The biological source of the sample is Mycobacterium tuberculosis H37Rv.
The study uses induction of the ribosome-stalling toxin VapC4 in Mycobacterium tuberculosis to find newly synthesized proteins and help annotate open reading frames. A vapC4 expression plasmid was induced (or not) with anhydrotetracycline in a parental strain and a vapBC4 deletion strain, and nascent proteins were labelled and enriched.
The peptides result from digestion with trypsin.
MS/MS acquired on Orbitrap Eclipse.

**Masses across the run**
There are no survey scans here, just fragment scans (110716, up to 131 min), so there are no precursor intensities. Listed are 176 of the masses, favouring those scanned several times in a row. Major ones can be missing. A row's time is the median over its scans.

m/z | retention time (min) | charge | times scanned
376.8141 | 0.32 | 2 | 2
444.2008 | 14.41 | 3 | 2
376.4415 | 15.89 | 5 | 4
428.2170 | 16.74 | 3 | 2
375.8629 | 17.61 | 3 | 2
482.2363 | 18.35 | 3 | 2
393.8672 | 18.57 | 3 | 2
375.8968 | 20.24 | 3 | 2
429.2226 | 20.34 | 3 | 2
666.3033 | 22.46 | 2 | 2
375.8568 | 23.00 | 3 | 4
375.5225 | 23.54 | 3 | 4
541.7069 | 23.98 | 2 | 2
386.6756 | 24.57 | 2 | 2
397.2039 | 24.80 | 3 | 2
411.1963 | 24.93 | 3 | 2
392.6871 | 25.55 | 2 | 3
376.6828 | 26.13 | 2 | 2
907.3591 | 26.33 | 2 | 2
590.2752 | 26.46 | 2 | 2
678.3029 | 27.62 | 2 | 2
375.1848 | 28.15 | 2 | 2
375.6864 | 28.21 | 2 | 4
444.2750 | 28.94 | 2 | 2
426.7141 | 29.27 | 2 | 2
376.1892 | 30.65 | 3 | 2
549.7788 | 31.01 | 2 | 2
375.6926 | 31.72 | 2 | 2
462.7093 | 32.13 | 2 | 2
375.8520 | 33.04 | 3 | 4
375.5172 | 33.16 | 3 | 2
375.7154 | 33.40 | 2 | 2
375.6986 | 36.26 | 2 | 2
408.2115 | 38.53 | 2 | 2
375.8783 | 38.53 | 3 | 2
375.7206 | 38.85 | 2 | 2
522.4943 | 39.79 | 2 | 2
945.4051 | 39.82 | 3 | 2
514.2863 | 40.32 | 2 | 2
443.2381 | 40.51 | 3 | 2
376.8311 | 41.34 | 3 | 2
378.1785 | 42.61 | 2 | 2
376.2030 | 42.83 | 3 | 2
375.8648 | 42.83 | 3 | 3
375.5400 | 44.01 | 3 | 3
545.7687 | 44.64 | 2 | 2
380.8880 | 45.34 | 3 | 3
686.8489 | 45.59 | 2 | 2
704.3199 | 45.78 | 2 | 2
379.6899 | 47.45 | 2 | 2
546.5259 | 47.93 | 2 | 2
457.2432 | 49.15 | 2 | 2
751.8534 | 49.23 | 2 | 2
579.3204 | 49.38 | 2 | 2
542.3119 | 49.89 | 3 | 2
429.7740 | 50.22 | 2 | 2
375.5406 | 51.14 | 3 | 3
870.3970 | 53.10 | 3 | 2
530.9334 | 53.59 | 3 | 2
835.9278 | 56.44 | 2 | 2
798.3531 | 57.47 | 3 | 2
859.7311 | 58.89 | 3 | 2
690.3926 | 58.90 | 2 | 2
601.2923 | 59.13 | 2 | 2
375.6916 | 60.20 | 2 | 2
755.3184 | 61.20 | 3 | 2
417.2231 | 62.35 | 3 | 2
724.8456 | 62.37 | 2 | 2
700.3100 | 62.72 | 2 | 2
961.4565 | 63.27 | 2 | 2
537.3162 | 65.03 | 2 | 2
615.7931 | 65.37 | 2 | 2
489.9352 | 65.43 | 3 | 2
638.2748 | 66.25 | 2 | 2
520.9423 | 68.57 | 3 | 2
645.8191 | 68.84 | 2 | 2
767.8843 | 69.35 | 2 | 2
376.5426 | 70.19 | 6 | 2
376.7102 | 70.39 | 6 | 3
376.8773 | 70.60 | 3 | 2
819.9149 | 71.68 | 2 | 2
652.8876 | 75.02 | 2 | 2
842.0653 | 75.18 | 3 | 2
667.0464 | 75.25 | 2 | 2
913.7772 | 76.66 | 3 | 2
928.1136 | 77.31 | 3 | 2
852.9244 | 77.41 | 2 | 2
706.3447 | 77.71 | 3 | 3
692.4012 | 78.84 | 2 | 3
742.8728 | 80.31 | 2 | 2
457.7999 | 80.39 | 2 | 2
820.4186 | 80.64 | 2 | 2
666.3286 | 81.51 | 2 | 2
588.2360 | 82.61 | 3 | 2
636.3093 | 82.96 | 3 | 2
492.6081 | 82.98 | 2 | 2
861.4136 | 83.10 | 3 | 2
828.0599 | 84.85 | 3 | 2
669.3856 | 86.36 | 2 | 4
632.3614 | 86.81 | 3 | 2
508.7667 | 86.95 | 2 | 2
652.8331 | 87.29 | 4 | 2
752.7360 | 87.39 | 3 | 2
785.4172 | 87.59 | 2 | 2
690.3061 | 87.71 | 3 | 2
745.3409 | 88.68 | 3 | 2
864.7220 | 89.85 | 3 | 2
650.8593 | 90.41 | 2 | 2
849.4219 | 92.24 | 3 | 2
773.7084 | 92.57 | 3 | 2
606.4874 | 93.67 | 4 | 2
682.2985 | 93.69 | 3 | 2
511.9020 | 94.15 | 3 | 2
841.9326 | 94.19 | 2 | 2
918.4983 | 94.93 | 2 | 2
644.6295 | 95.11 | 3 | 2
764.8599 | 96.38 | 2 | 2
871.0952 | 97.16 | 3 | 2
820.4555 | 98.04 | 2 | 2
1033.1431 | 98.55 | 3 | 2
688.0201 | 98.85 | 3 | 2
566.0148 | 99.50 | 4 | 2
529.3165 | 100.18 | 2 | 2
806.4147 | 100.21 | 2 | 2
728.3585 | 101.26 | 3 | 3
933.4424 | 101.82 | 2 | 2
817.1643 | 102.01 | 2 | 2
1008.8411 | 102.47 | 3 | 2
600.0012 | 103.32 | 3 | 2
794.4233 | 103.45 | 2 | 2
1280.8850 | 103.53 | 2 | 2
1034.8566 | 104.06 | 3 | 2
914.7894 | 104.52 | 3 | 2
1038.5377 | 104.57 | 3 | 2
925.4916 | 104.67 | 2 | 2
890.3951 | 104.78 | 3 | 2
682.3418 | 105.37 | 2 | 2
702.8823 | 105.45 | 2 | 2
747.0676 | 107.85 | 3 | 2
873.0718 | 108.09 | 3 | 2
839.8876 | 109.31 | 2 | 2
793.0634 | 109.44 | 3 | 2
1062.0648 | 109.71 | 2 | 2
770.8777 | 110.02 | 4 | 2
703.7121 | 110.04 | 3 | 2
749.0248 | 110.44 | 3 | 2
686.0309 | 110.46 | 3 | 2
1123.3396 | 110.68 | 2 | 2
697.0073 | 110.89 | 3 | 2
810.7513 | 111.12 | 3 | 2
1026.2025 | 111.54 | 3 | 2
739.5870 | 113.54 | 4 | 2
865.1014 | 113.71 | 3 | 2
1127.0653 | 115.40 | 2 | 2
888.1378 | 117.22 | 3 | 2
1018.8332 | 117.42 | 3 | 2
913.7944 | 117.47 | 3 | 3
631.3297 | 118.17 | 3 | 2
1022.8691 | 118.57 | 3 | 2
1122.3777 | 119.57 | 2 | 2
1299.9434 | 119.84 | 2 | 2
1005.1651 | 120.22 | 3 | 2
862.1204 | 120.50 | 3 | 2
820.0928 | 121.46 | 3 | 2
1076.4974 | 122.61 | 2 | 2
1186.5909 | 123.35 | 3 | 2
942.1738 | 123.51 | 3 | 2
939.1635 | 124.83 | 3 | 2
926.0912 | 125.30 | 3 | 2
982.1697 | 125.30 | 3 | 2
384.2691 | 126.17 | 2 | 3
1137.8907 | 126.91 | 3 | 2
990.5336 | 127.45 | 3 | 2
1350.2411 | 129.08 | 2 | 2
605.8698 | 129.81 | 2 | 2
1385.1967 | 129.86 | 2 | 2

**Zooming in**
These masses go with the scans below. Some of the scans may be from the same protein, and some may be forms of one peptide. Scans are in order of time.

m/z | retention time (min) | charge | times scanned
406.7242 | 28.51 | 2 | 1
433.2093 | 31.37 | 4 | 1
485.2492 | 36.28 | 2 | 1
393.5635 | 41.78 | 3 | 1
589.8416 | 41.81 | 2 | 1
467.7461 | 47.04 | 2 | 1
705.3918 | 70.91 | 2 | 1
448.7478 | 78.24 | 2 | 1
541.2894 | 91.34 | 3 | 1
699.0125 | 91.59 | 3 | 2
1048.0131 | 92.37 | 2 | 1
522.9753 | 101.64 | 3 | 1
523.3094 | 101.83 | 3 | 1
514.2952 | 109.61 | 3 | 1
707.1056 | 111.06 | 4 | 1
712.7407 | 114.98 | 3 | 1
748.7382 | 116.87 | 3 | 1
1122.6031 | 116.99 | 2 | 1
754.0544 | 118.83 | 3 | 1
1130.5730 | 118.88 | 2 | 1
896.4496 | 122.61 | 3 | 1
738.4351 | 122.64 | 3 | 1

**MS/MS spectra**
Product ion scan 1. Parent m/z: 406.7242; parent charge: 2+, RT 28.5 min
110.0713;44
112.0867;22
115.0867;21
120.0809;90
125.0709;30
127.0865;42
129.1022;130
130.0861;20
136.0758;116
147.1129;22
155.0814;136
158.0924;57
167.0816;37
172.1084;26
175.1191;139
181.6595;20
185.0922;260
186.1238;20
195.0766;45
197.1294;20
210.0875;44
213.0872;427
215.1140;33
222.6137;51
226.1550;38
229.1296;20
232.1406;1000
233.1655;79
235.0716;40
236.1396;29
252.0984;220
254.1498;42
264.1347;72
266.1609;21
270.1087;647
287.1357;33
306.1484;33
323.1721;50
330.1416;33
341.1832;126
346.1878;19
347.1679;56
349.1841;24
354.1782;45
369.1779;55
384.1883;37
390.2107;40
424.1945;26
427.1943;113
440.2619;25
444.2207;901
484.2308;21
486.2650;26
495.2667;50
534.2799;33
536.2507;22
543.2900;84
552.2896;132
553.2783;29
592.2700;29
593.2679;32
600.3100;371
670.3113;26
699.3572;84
Candidates, best first:
#1 IFGPGGHK	0.90
From: Phosphoglucosamine mutase (glmM, P9WN41)
Peak identities: y6 552.2896, y1-H2O 129.1022, imm(F) 120.0809, y7 699.3572, a2 233.1655, y5 495.2667, imm(H) 110.0713, y1 147.1129, y2-H2O 266.1609, y1-NH3 130.0861
Probably co-isolated: DPGVPDGR, 2+, precursor 406.70. Ions: y1 175.1191, b2 213.0872, y2 232.1406, b3 270.1087, y3 347.1679, b4 369.1779, y4 444.2207, y5 543.2900, y6 600.3100

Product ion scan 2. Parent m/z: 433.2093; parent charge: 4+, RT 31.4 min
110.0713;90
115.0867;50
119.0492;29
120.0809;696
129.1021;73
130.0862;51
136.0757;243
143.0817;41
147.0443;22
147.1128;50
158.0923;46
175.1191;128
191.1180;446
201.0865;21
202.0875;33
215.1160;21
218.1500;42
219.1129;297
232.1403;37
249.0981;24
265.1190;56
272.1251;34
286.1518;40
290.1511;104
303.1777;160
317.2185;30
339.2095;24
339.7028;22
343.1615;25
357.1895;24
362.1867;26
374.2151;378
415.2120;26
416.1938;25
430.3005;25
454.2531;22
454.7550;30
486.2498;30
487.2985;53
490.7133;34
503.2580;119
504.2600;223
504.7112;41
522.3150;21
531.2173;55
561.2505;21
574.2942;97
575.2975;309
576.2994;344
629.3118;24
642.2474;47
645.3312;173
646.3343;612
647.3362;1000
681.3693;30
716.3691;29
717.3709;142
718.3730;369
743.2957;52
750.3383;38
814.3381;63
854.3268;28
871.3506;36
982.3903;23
Candidates, best first:
#1 YESGDRDPDQHIVAK	0.90
From: Transcriptional regulatory protein (Rv2017, O53463)
Peak identities: y11(2+) 647.3362, imm(Y) 136.0757, y9-NH3(2+) 503.2580, imm(H) 110.0713, y1-H2O 129.1021, a2 265.1190, y1-NH3 130.0862, y1 147.1128, b11-NH3(2+) 642.2474, y2 218.1500, y3 317.2185, y4 430.3005, y6-NH3(2+) 339.7028, y8(2+) 454.2531
Probably co-isolated: FAAAEAAGR, 2+, precursor 432.22. Ions: y1 175.1191, b2 219.1129, y2 232.1403, b3 290.1511, y3 303.1777, y4 374.2151, y6 574.2942, y7 645.3312, y8 716.3691

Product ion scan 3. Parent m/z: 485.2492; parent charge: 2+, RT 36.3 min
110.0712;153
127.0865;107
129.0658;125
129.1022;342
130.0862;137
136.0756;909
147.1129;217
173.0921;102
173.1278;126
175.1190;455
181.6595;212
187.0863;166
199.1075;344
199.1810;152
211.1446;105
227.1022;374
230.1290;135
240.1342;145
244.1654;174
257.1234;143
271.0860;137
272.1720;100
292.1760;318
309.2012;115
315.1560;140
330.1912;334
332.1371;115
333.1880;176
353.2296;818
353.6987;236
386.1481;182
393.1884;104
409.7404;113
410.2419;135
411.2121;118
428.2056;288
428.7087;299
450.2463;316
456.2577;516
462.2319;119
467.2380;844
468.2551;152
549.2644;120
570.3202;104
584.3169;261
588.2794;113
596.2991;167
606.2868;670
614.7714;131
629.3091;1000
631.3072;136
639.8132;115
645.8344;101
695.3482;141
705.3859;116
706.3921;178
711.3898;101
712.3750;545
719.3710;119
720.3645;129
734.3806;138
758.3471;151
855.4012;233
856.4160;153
Candidates, best first:
#1 AWQQPSPR	0.90
From: Conserved protein (Rv1194c, O05296)
Peak identities: y6 712.3750, y4 456.2577, y1 175.1190, y5 584.3169, y6-NH3 695.3482, a2 230.1290, y2 272.1720

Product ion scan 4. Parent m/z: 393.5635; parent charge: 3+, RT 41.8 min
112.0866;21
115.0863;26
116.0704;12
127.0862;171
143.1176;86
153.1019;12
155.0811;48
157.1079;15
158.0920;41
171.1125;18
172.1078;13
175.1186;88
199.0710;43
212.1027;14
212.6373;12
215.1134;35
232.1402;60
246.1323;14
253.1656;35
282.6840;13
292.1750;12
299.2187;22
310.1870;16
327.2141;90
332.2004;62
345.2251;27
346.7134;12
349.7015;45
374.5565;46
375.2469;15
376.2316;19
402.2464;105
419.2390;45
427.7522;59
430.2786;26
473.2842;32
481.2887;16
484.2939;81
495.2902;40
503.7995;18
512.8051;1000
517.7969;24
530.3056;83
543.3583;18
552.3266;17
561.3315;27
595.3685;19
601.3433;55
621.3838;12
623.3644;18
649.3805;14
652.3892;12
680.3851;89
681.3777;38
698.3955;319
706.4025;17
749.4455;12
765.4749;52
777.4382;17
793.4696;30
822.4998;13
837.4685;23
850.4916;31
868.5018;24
Candidates, best first:
#1 GPGLRPAGAGIGR	0.99
From: Phosphoglucosamine mutase (glmM, P9WN41)
Peak identities: y11(2+) 512.8051, y8 698.3955, a2 127.0862, y4 402.2464, y3-H2O 327.2141, y1 175.1186, internal GL-CO 143.1176, y6 530.3056, y10(2+) 484.2939, y2 232.1402, y9(2+) 427.7522, y7 601.3433, b2 155.0811, y12(3+) 374.5565, y8(2+) 349.7015, y9-NH3(2+) 419.2390, y1-NH3 158.0920, y2-NH3 215.1134, y5 473.2842, y3 345.2251, y12(2+) 561.3315, y9-NH3 837.4685, imm(R-NH3) 112.0866, internal GL 171.1125, b8 706.4025, b9 777.4382, b5 481.2887, y1-H2O 157.1079, b3 212.1027, b7 649.3805, a7 621.3838, a9 749.4455

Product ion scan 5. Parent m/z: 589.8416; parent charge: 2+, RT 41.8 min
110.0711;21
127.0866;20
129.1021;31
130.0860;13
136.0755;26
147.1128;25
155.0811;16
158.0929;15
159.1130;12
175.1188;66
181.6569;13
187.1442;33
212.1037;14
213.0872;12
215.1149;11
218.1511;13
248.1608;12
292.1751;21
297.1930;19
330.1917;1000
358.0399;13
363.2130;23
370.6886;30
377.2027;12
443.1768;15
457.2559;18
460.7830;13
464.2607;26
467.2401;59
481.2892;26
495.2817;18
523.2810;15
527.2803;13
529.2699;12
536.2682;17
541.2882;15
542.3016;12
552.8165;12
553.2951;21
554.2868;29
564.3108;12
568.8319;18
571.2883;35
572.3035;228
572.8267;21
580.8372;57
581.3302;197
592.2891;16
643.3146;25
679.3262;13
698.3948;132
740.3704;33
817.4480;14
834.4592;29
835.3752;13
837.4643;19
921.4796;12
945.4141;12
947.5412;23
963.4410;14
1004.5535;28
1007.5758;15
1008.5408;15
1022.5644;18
Same neutral mass as scan 4, in a different charge state and at about the same time. Recurring here: scan 4's b2, b3, b5, y1 and y8.
Candidates, best first:
#1 GPGLRPAGAGIGR	0.99
From: Phosphoglucosamine mutase (glmM, P9WN41)
Peak identities: parent-NH3(2+) 581.3302, y8 698.3948, y1 175.1188, parent-H2O(2+) 580.8372, b10 834.4592, b12 1004.5535, b5-NH3 464.2607, b5 481.2892, b11 947.5412, a2 127.0866, y9-NH3 837.4643, b2 155.0811, y1-NH3 158.0929, y11-NH3 1007.5758, b3 212.1037, y12-NH3(2+) 552.8165, y2-NH3 215.1149

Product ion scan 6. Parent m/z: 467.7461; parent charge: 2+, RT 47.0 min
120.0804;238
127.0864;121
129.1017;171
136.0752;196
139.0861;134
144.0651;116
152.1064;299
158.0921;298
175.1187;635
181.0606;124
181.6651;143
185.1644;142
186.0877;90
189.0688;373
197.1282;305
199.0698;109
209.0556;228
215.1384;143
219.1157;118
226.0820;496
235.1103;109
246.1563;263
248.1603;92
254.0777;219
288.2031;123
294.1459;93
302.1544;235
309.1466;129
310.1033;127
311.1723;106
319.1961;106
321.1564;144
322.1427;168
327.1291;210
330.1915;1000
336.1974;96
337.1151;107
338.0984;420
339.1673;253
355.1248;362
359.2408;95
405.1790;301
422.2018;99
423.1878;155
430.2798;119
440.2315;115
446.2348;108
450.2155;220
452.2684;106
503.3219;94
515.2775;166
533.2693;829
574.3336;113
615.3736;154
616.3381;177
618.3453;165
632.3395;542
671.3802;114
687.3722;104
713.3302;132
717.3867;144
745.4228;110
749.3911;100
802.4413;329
Candidates, best first:
#1 MGLVSAEAR via the M+1 peak	0.99
From: Transcriptional regulatory protein (Rv2017, O53463)
Peak identities: y5 533.2693, y1 175.1187, y6 632.3395, b2 189.0688, y8 802.4413, y1-NH3 158.0921, y2 246.1563, b3 302.1544, y7 745.4228, y4 446.2348

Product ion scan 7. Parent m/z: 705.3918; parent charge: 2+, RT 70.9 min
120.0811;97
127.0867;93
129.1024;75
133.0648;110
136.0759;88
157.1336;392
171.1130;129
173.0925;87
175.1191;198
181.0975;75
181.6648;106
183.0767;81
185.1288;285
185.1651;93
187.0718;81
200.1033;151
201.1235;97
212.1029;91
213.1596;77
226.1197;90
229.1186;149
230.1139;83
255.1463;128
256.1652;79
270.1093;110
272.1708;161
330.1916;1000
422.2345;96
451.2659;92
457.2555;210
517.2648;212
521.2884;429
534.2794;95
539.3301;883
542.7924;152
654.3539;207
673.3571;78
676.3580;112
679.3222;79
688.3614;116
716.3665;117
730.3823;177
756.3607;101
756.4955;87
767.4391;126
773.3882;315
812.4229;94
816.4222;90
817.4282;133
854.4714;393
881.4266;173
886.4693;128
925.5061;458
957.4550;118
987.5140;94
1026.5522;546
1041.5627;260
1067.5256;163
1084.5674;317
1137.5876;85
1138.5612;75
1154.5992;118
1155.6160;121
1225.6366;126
Candidates, best first:
#1 ALAQTASLDGPLPR	0.99
From: Probable 1,4-alpha-glucan branching enzyme Rv3031 (Rv3031, P9WQ27)
Peak identities: y5 539.3301, y10 1026.5522, y9 925.5061, y8 854.4714, a2 157.1336, b2 185.1288, y6 654.3539, y1 175.1191, y2 272.1708, y2-NH3 255.1463, y7 767.4391, y12 1225.6366, y11 1154.5992, internal DGP 270.1093, y11-NH3 1137.5876, b3 256.1652

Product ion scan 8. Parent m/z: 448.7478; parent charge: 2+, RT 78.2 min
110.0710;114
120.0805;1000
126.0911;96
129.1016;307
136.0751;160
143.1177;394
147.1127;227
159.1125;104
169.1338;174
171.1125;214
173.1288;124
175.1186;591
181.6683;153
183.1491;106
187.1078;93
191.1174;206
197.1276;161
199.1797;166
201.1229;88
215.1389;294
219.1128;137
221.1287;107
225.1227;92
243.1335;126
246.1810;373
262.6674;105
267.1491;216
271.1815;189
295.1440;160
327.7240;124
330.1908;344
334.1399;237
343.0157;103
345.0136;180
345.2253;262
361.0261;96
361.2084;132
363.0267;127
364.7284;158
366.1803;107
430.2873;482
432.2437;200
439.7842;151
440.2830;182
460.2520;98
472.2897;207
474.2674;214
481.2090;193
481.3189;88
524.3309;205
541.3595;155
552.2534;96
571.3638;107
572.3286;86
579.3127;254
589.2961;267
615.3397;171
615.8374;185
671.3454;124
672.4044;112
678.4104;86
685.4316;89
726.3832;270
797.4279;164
Candidates, best first:
#1 VAFFADVK	0.99
From: Conserved protein (Rv1194c, O05296)
Peak identities: imm(F) 120.0805, a2 143.1177, y2 246.1810, y1-H2O 129.1016, y6 726.3832, y5 579.3127, internal FAD 334.1399, y1 147.1127, b2 171.1125, y4 432.2437, internal FFAD 481.2090, y3 361.2084, internal AFF 366.1803

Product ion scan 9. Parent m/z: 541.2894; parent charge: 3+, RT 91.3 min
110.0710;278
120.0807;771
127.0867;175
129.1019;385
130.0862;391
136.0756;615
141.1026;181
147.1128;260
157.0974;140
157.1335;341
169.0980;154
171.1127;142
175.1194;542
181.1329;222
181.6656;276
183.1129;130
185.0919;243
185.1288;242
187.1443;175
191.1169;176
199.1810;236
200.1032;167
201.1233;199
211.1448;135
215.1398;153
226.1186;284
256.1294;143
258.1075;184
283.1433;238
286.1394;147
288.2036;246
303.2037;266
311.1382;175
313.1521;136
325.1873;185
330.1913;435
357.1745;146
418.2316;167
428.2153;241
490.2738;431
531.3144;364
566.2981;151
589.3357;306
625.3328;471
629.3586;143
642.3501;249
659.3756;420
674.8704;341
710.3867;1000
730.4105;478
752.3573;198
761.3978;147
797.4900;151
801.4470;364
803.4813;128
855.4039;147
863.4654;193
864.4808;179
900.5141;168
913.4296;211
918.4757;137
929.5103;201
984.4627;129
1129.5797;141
Candidates, best first:
#1 TTAVGDRYVLEELR	0.90
From: Phosphoglucosamine mutase (glmM, P9WN41)
Peak identities: y12(2+) 710.3867, imm(Y) 136.0756, y1 175.1194, y10(2+) 625.3328, y5(2+) 330.1913, y5 659.3756, y11(2+) 674.8704, y5-NH3 642.3501, y2 288.2036, b2-H2O 185.0919, b3-H2O 256.1294
Probably co-isolated: LAYFAEGAAAQLDGVK, 3+, precursor 541.95. Ions: y1 147.1128, b2 185.1288, y3 303.2037, y4 418.2316, y5 531.3144, b5 566.2981, y7 730.4105, y8 801.4470, y10 929.5103

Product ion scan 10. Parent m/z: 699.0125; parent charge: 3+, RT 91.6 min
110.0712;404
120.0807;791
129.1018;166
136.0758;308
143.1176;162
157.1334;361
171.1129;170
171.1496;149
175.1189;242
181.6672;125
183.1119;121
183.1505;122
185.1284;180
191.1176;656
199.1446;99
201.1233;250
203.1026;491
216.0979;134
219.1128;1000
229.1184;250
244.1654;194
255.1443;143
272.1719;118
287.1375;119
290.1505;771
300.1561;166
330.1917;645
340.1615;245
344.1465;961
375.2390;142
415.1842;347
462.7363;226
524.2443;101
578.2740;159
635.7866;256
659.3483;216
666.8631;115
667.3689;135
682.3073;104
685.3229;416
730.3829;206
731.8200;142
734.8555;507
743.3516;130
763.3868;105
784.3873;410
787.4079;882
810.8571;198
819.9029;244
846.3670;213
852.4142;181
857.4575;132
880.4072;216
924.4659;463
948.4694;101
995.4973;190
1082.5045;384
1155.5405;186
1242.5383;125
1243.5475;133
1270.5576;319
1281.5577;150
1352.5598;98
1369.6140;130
Candidates, best first:
#1 LDDLAVVVDC[+57.0215]AHGAASSAAPR	0.99
From: Phosphoglucosamine mutase (glmM, P9WN41)
Peak identities: b3 344.1465, y9 787.4079, y15(2+) 734.8555, y10 924.4659, y14(2+) 685.3229, y16(2+) 784.3873, imm(H) 110.0712, b10-H2O 1082.5045, internal LA-CO 157.1334, internal DDLA 415.1842, y13 1270.5576, y13(2+) 635.7866, b2 229.1184, a2 201.1233, y17(2+) 819.9029, y1 175.1189, y10(2+) 462.7363, y7 659.3483, y8 730.3829, y11 995.4973, y12 1155.5405, internal LA 185.1284, internal AV 171.1129, internal DLA 300.1561, internal AV-CO 143.1176, y12(2+) 578.2740, internal VV-CO 171.1496, y2-NH3 255.1443, y14 1369.6140, internal GAAS 287.1375, y2 272.1719, internal VV 199.1446

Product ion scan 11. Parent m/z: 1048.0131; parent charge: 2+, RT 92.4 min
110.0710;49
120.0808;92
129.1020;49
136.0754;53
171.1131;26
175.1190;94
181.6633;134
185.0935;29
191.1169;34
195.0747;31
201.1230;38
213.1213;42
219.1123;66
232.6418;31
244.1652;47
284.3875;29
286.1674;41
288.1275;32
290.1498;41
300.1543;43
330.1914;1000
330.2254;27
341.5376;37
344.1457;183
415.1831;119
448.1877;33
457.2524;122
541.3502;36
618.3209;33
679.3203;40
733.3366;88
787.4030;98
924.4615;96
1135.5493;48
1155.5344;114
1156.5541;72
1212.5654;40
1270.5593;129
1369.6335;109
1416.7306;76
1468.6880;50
Same neutral mass as scan 10, in a different charge state. Shared peaks include that scan's b3, y1, y9, y10, y12, y13 and y14.
Candidates, best first:
#1 LDDLAVVVDC[+57.0215]AHGAASSAAPR	0.90
From: Phosphoglucosamine mutase (glmM, P9WN41)
Peak identities: b3 344.1457, y13 1270.5593, internal DDLA 415.1831, y12 1155.5344, y14 1369.6335, y9 787.4030, y10 924.4615, y1 175.1190, y15 1468.6880, imm(H) 110.0710, internal DLA 300.1543, a2 201.1230

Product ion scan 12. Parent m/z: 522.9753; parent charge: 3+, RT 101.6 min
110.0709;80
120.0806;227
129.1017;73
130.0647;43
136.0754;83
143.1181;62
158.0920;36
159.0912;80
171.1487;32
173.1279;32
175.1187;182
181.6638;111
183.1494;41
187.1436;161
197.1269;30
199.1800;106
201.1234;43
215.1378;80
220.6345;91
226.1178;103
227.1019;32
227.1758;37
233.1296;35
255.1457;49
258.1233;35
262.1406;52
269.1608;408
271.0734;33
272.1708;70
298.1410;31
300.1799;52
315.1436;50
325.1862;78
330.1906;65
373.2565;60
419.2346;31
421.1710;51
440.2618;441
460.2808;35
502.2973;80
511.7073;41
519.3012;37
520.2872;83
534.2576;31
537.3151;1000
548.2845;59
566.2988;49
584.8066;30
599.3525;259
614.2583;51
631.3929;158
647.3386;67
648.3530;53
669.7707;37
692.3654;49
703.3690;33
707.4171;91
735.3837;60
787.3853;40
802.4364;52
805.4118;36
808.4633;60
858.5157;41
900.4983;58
Candidates, best first:
#1 TLPQVLINVEVVDK	0.60
#2 PPAPRRQNLPPAPR	0.05
From: Phosphoglucosamine mutase (glmM, P9WN41), if the peptide is right
Peak identities (best match): a2 187.1436, b2 215.1378, y1-H2O 129.1017, y7 802.4364, y2 262.1406, y4 460.2808, b2-H2O 197.1269

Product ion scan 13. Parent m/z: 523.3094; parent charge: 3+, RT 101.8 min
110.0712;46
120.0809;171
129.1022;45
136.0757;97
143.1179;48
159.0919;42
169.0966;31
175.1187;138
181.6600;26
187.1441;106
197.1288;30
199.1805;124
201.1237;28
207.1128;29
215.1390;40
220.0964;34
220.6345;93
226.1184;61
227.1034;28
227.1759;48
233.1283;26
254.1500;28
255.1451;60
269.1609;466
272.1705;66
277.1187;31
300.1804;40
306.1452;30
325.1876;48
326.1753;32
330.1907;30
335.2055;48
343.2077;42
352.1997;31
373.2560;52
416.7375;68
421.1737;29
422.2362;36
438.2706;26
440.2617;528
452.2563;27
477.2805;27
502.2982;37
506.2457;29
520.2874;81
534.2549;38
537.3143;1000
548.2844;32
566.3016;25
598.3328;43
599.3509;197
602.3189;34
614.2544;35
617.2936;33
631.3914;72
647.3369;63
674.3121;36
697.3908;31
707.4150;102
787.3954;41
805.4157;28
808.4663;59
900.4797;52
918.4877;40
Candidates, best first:
#1 PPAPRRQNLPPAPR via the M+1 peak	0.35
Peak identities: y5 537.3143, y4 440.2617, y5(2+) 269.1609, y1 175.1187, y4(2+) 220.6345, y5-NH3 520.2874, y2 272.1705, y2-NH3 255.1451, b8-NH3 900.4797, internal NLP 325.1876, y3 343.2077, internal PA 169.0966

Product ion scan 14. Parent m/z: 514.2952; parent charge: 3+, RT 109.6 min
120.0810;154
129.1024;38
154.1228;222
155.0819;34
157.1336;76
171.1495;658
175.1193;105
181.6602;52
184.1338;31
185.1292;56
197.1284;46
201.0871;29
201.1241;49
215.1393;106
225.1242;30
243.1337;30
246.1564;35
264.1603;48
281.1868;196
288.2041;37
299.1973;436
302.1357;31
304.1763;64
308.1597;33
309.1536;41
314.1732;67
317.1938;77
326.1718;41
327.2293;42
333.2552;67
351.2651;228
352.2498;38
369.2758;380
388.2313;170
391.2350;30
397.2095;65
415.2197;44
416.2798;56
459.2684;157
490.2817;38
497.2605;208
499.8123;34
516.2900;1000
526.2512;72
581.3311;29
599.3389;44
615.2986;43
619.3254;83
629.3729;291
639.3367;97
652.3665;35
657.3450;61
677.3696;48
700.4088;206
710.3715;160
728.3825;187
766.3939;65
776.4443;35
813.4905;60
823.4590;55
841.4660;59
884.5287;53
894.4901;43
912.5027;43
Candidates, best first:
#1 ELTAELALALGAAAAR	0.99
From: Phosphoglucosamine mutase (glmM, P9WN41)
Peak identities: y6 516.2900, y7 629.3729, y8 700.4088, b7 728.3825, y4 388.2313, b7-H2O 710.3715, y5 459.2684, a2 215.1393, y1 175.1193, b6-H2O 639.3367, y3 317.1938, internal LA-CO 157.1336, b5-H2O 526.2512, internal AEL 314.1732, b4-H2O 397.2095, b6 657.3450, y9 813.4905, b8 841.4660, internal LA 185.1292, b8-H2O 823.4590, y10 884.5287, b4 415.2197, b9-H2O 894.4901, b9 912.5027, b3-H2O 326.1718, y2 246.1564, internal TAE 302.1357, b2-H2O 225.1242, b2 243.1337, internal AE 201.0871

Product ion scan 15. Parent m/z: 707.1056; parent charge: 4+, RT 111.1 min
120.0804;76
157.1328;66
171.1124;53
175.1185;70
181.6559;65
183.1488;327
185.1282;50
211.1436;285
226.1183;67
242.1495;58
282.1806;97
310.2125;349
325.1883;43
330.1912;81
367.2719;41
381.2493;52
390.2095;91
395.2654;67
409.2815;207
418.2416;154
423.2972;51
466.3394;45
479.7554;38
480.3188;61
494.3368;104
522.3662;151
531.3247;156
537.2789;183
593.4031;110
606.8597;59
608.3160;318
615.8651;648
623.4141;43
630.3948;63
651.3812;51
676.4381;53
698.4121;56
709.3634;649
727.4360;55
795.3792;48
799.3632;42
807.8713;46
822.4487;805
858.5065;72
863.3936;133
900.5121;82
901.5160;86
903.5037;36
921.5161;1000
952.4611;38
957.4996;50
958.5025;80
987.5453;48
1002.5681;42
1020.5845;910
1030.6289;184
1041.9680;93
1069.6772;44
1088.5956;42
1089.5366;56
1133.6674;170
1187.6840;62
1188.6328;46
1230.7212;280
Candidates, best first:
#1 IFGPGGHKLDDDTEDQIEDLVLGVSR	0.90
From: Phosphoglucosamine mutase (glmM, P9WN41)
Peak identities: y5 531.3247, y4 418.2416, b16(2+) 863.3936, b19(2+) 1041.9680, imm(F) 120.0804, y8 858.5065, y1 175.1185, y6 630.3948, y9 987.5453, b15(2+) 799.3632
Probably co-isolated: IAPIVVLTAFSQR, 2+, precursor 707.93. Ions: b2 185.1282, b3 282.1806, y3 390.2095, b4 395.2654, b5 494.3368, y4 537.2789, b6 593.4031, y5 608.3160, y6 709.3634, y7 822.4487, y8 921.5161, y9 1020.5845, y10 1133.6674, y11 1230.7212

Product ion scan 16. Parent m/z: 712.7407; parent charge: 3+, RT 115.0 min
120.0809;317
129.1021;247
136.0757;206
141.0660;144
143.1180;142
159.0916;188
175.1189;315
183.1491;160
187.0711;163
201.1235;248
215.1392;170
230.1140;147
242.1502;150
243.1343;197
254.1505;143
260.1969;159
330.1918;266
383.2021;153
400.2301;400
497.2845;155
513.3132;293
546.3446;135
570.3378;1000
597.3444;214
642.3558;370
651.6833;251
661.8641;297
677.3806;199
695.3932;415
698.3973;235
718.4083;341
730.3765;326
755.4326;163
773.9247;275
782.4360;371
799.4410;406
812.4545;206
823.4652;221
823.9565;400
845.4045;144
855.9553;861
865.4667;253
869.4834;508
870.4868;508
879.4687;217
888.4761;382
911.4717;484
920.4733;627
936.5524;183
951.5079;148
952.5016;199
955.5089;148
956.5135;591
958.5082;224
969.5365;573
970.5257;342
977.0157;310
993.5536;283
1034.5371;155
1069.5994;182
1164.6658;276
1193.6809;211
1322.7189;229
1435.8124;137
Candidates, best first:
#1 GLTQIELAELVGLTQPAINR	0.90
From: Transcriptional regulatory protein (Rv2017, O53463)
Peak identities: y5 570.3378, y9 969.5365, y7 799.4410, y7(2+) 400.2301, b6 642.3558, y1 175.1189, b5 513.3132, y11-NH3 1164.6658, y6 698.3973, y15(2+) 812.4545, b7 755.4326, b9 955.5089, b3-H2O 254.1505, a2 143.1180
Probably co-isolated: ADLEM[+15.9949]QIESLKEELAYLK, 3+, precursor 713.70. Ions: b2 187.0711, y2 260.1969, y7 865.4667, y10 1193.6809, y11 1322.7189, y12 1435.8124

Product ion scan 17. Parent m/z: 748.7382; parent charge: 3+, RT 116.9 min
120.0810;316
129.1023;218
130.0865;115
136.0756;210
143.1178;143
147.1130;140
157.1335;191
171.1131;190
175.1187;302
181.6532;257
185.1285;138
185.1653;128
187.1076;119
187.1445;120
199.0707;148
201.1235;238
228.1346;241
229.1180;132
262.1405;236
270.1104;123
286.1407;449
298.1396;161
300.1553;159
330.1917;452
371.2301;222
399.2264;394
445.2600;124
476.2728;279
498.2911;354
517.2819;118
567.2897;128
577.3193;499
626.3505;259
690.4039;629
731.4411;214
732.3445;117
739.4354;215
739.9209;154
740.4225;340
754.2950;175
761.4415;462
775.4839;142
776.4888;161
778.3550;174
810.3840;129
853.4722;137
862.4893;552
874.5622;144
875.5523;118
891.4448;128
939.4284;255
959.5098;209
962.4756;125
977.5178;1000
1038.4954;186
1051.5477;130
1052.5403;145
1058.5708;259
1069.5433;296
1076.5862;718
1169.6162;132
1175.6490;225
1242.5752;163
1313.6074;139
Candidates, best first:
#1 VADLVQLNSEVVDTALTTIDK	0.99
From: Probable 1,4-alpha-glucan branching enzyme Rv3031 (Rv3031, P9WQ27)
Peak identities: y9 977.5178, y10 1076.5862, y6 690.4039, y8 862.4893, y5 577.3193, y7 761.4415, b3 286.1407, b4 399.2264, b5 498.2911, b10 1069.5433, y4 476.2728, y10-H2O 1058.5708, b6 626.3505, internal VQ 228.1346, internal DL-CO 201.1235, y2 262.1405, y11 1175.6490, a4 371.2301, y1-H2O 129.1023, b7 739.4354, y9-H2O 959.5098, internal AL-CO 157.1335, b2 171.1131, internal ADL 300.1553, a2 143.1178, y1 147.1130, internal AL 185.1285, b8 853.4722, internal DL 229.1180, b10-H2O 1051.5477, y1-NH3 130.0865

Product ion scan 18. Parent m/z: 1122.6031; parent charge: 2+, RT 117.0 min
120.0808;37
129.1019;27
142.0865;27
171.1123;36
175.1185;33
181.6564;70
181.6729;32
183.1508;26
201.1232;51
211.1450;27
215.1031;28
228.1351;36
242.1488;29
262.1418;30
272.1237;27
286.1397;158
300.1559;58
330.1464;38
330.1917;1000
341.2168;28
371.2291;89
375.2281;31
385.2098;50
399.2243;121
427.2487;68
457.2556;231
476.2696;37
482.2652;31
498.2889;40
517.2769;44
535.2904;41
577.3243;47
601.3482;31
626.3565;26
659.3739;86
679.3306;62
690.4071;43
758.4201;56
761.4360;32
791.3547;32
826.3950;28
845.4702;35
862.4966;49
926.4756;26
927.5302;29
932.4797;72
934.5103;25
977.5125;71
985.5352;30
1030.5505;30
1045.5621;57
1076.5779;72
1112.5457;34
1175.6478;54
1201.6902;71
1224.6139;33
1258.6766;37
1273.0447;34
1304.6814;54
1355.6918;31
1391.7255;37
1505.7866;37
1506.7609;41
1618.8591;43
The same neutral mass as scan 17, in a different charge state and at about the same time. The peaks in common include scan 17's y4, y5, y6, y7, y8, y9, y10 and y11.
Candidates, best first:
#1 VADLVQLNSEVVDTALTTIDK	0.99
From: Probable 1,4-alpha-glucan branching enzyme Rv3031 (Rv3031, P9WQ27)
Peak identities: b3 286.1397, b4 399.2243, a4 371.2291, y10 1076.5779, y9 977.5125, internal ADL 300.1559, y11 1175.6478, y12 1304.6814, y8 862.4966, y5 577.3243, y6 690.4071, y15 1618.8591, b5 498.2889, y4 476.2696, y13 1391.7255, y14 1505.7866, b2 171.1123, y8-NH3 845.4702, y7 761.4360, y3 375.2281, y2 262.1418, internal LVQ 341.2168, y1-H2O 129.1019, b6 626.3565

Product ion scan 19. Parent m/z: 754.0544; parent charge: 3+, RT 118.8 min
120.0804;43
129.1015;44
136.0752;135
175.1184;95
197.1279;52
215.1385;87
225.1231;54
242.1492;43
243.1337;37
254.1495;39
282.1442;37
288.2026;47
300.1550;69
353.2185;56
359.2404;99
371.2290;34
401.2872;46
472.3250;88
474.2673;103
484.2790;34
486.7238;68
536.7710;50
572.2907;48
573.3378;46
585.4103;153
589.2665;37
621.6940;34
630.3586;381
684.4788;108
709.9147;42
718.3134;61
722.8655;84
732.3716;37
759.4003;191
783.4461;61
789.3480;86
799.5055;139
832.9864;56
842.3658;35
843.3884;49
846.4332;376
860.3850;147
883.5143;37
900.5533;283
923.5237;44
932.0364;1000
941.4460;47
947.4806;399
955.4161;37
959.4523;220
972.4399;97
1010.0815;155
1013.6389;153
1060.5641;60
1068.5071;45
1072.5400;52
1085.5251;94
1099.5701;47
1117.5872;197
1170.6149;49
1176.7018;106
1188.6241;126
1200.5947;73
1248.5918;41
Candidates, best first:
#1 ASGEMLEAAVIAGLTSEGVDALR	0.99
From: Phosphoglucosamine mutase (glmM, P9WN41)
Peak identities: y9 947.4806, y6 630.3586, y8 846.4332, b10 959.4523, y11 1117.5872, y7 759.4003, b9 860.3850, y12 1188.6241, y4 474.2673, y3 359.2404, y1 175.1184, internal LT 215.1385, b8 789.3480, b13 1200.5947, internal DAL 300.1550, b7 718.3134, y10 1060.5641, internal LE-H2O 225.1231, internal LT-H2O 197.1279, b11 1072.5400, y12-H2O 1170.6149, y11-H2O 1099.5701, b10-H2O 941.4460, y2 288.2026, y5 573.3378, internal AAV 242.1492, internal LE 243.1337, b6 589.2665, b9-H2O 842.3658
Probably co-isolated: LSSNNAQQELYLTDVIAILR, 3+, precursor 754.41. Ions: y3 401.2872, y4 472.3250, y5 585.4103, y6 684.4788, y7 799.5055, y8 900.5533, b9 972.4399, y9 1013.6389, b10 1085.5251, y10 1176.7018, b11 1248.5918

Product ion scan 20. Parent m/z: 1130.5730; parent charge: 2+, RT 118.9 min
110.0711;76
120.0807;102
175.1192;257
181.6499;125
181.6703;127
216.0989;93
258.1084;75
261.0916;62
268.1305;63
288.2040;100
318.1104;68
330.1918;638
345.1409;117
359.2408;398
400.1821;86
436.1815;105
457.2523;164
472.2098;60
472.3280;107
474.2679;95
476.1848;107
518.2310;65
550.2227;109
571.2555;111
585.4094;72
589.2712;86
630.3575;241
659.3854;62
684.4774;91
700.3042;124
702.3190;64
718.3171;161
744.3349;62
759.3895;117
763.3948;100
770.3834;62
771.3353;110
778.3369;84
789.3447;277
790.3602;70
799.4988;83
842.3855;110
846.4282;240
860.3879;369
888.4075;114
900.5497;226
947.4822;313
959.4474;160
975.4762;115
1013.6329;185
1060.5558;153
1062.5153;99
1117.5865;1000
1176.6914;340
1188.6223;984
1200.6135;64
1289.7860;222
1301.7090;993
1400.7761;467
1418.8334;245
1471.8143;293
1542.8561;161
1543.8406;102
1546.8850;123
Same neutral mass as scan 19, in a different charge state and at about the same time. Recurring here: scan 19's y3, y4, y6, y8, y9, y10, y11 and y12.
Candidates, best first:
#1 ASGEMLEAAVIAGLTSEGVDALR	0.90
From: Phosphoglucosamine mutase (glmM, P9WN41)
Peak identities: y11 1117.5865, y13 1301.7090, y12 1188.6223, y14 1400.7761, y3 359.2408, b9 860.3879, y9 947.4822, y15 1471.8143, b8 789.3447, y1 175.1192, y6 630.3575, y8 846.4282, b7 718.3171, y16 1542.8561, b10 959.4474, y10 1060.5558, b7-H2O 700.3042, b4 345.1409, b6-H2O 571.2555, b8-H2O 771.3353, b5 476.1848, y2 288.2040, y4 474.2679, b3 216.0989, b6 589.2712, internal GEM 318.1104, internal EM 261.0916
Probably co-isolated: LSSNNAQQELYLTDVIAILR, 2+, precursor 1131.11. Ions: y4 472.3280, y5 585.4094, y6 684.4774, y8 900.5497, y9 1013.6329, y11 1289.7860, y12 1418.8334, y13 1546.8850

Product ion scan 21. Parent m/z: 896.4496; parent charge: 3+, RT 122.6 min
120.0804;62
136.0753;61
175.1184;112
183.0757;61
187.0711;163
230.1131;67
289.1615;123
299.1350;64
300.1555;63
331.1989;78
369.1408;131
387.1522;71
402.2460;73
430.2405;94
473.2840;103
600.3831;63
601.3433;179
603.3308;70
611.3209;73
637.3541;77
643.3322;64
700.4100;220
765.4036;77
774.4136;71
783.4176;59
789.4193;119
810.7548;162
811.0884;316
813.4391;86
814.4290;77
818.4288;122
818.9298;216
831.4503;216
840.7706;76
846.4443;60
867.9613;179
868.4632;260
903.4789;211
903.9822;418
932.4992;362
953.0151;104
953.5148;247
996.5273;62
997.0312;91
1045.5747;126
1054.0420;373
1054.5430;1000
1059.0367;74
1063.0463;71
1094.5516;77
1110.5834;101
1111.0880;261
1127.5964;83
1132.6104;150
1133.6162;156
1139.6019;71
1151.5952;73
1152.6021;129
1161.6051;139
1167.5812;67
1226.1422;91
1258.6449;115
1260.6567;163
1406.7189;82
Candidates, best first:
#1 EAGELAC[+57.0215]NTLVATVMSNLGLHLAM[+15.9949]R	0.90
From: Phosphoglucosamine mutase (glmM, P9WN41)
Peak identities: b4-H2O 369.1408, y11 1258.6449, y1 175.1184, y10-NH3 1110.5834, y7 813.4391, y10 1127.5964, y14(2+) 765.4036, y20(2+) 1094.5516, y19(2+) 1059.0367, b4 387.1522, a3 230.1131, y5 643.3322, b2-H2O 183.0757
Probably co-isolated: TQIADRPARPDETLAVAVSDITQSLTMVQAINR, 4+, precursor 895.98. Ions: y2 289.1615, y3 402.2460, y4 473.2840, y5 601.3433, y6 700.4100, y7 831.4503, y8 932.4992, y9 1045.5747, y10 1132.6104

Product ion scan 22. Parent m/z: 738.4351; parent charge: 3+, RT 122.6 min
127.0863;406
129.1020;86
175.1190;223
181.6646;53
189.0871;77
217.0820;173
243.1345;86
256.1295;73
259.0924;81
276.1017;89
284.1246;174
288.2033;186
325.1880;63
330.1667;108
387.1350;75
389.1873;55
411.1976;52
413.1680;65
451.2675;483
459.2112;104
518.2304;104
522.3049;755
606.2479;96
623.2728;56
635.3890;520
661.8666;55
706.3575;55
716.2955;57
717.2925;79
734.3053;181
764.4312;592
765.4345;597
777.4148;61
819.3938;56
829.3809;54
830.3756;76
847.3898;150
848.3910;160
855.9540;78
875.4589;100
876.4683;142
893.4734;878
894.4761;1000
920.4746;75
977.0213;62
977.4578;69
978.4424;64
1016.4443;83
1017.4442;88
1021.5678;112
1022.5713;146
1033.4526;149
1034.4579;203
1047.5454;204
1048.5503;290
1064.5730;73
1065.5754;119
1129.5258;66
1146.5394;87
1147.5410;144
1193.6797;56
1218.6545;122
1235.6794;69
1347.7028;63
Candidates, best first: unassigned

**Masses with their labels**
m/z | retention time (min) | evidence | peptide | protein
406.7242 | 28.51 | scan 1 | IFGPGGHK | glmM
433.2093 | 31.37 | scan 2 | YESGDRDPDQHIVAK | Transcriptional regulatory protein (O53463)
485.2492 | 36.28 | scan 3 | AWQQPSPR | Conserved protein (O05296)
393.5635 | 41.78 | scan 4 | GPGLRPAGAGIGR | glmM
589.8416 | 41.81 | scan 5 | GPGLRPAGAGIGR | glmM
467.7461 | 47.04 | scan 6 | MGLVSAEAR via the M+1 peak | Transcriptional regulatory protein (O53463)
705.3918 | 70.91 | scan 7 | ALAQTASLDGPLPR | Rv3031
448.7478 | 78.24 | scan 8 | VAFFADVK | Conserved protein (O05296)
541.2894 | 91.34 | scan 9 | TTAVGDRYVLEELR | glmM
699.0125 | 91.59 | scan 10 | LDDLAVVVDC[+57.0215]AHGAASSAAPR | glmM
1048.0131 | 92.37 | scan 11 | LDDLAVVVDC[+57.0215]AHGAASSAAPR | glmM
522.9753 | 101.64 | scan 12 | TLPQVLINVEVVDK (uncertain) | glmM, if the peptide is right
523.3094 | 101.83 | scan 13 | PPAPRRQNLPPAPR via the M+1 peak (only a guess) | -
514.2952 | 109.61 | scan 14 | ELTAELALALGAAAAR | glmM
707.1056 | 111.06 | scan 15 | IFGPGGHKLDDDTEDQIEDLVLGVSR | glmM
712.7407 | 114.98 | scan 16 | GLTQIELAELVGLTQPAINR | Transcriptional regulatory protein (O53463)
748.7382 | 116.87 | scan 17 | VADLVQLNSEVVDTALTTIDK | Rv3031
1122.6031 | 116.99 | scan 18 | VADLVQLNSEVVDTALTTIDK | Rv3031
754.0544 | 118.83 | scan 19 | ASGEMLEAAVIAGLTSEGVDALR | glmM
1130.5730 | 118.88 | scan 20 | ASGEMLEAAVIAGLTSEGVDALR | glmM
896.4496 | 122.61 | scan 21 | EAGELAC[+57.0215]NTLVATVMSNLGLHLAM[+15.9949]R | glmM
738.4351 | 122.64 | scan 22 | no label | -

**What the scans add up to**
- Scans 1, 4, 5, 9, 10, 11, 14, 15, 19, 20 and 21: 8 peptides of Phosphoglucosamine mutase (glmM, P9WN41). These scans cover residues 17-32, 53-75, 113-151, 174-194, 274-298 and 306-319 of its 448 residues. Scan 12 may belong here too.
- Scans 2, 6 and 16: 3 peptides of Transcriptional regulatory protein (Rv2017, O53463). These scans cover residues 16-50 and 267-275 of its 346 residues.
- Scans 3 and 8: 2 peptides of Conserved protein (Rv1194c, O05296). These scans cover residues 2-9 and 305-312 of its 421 residues.
- Scans 7, 17 and 18: 2 peptides of Probable 1,4-alpha-glucan branching enzyme Rv3031 (Rv3031, P9WQ27). These scans cover residues 410-444 of its 526 residues.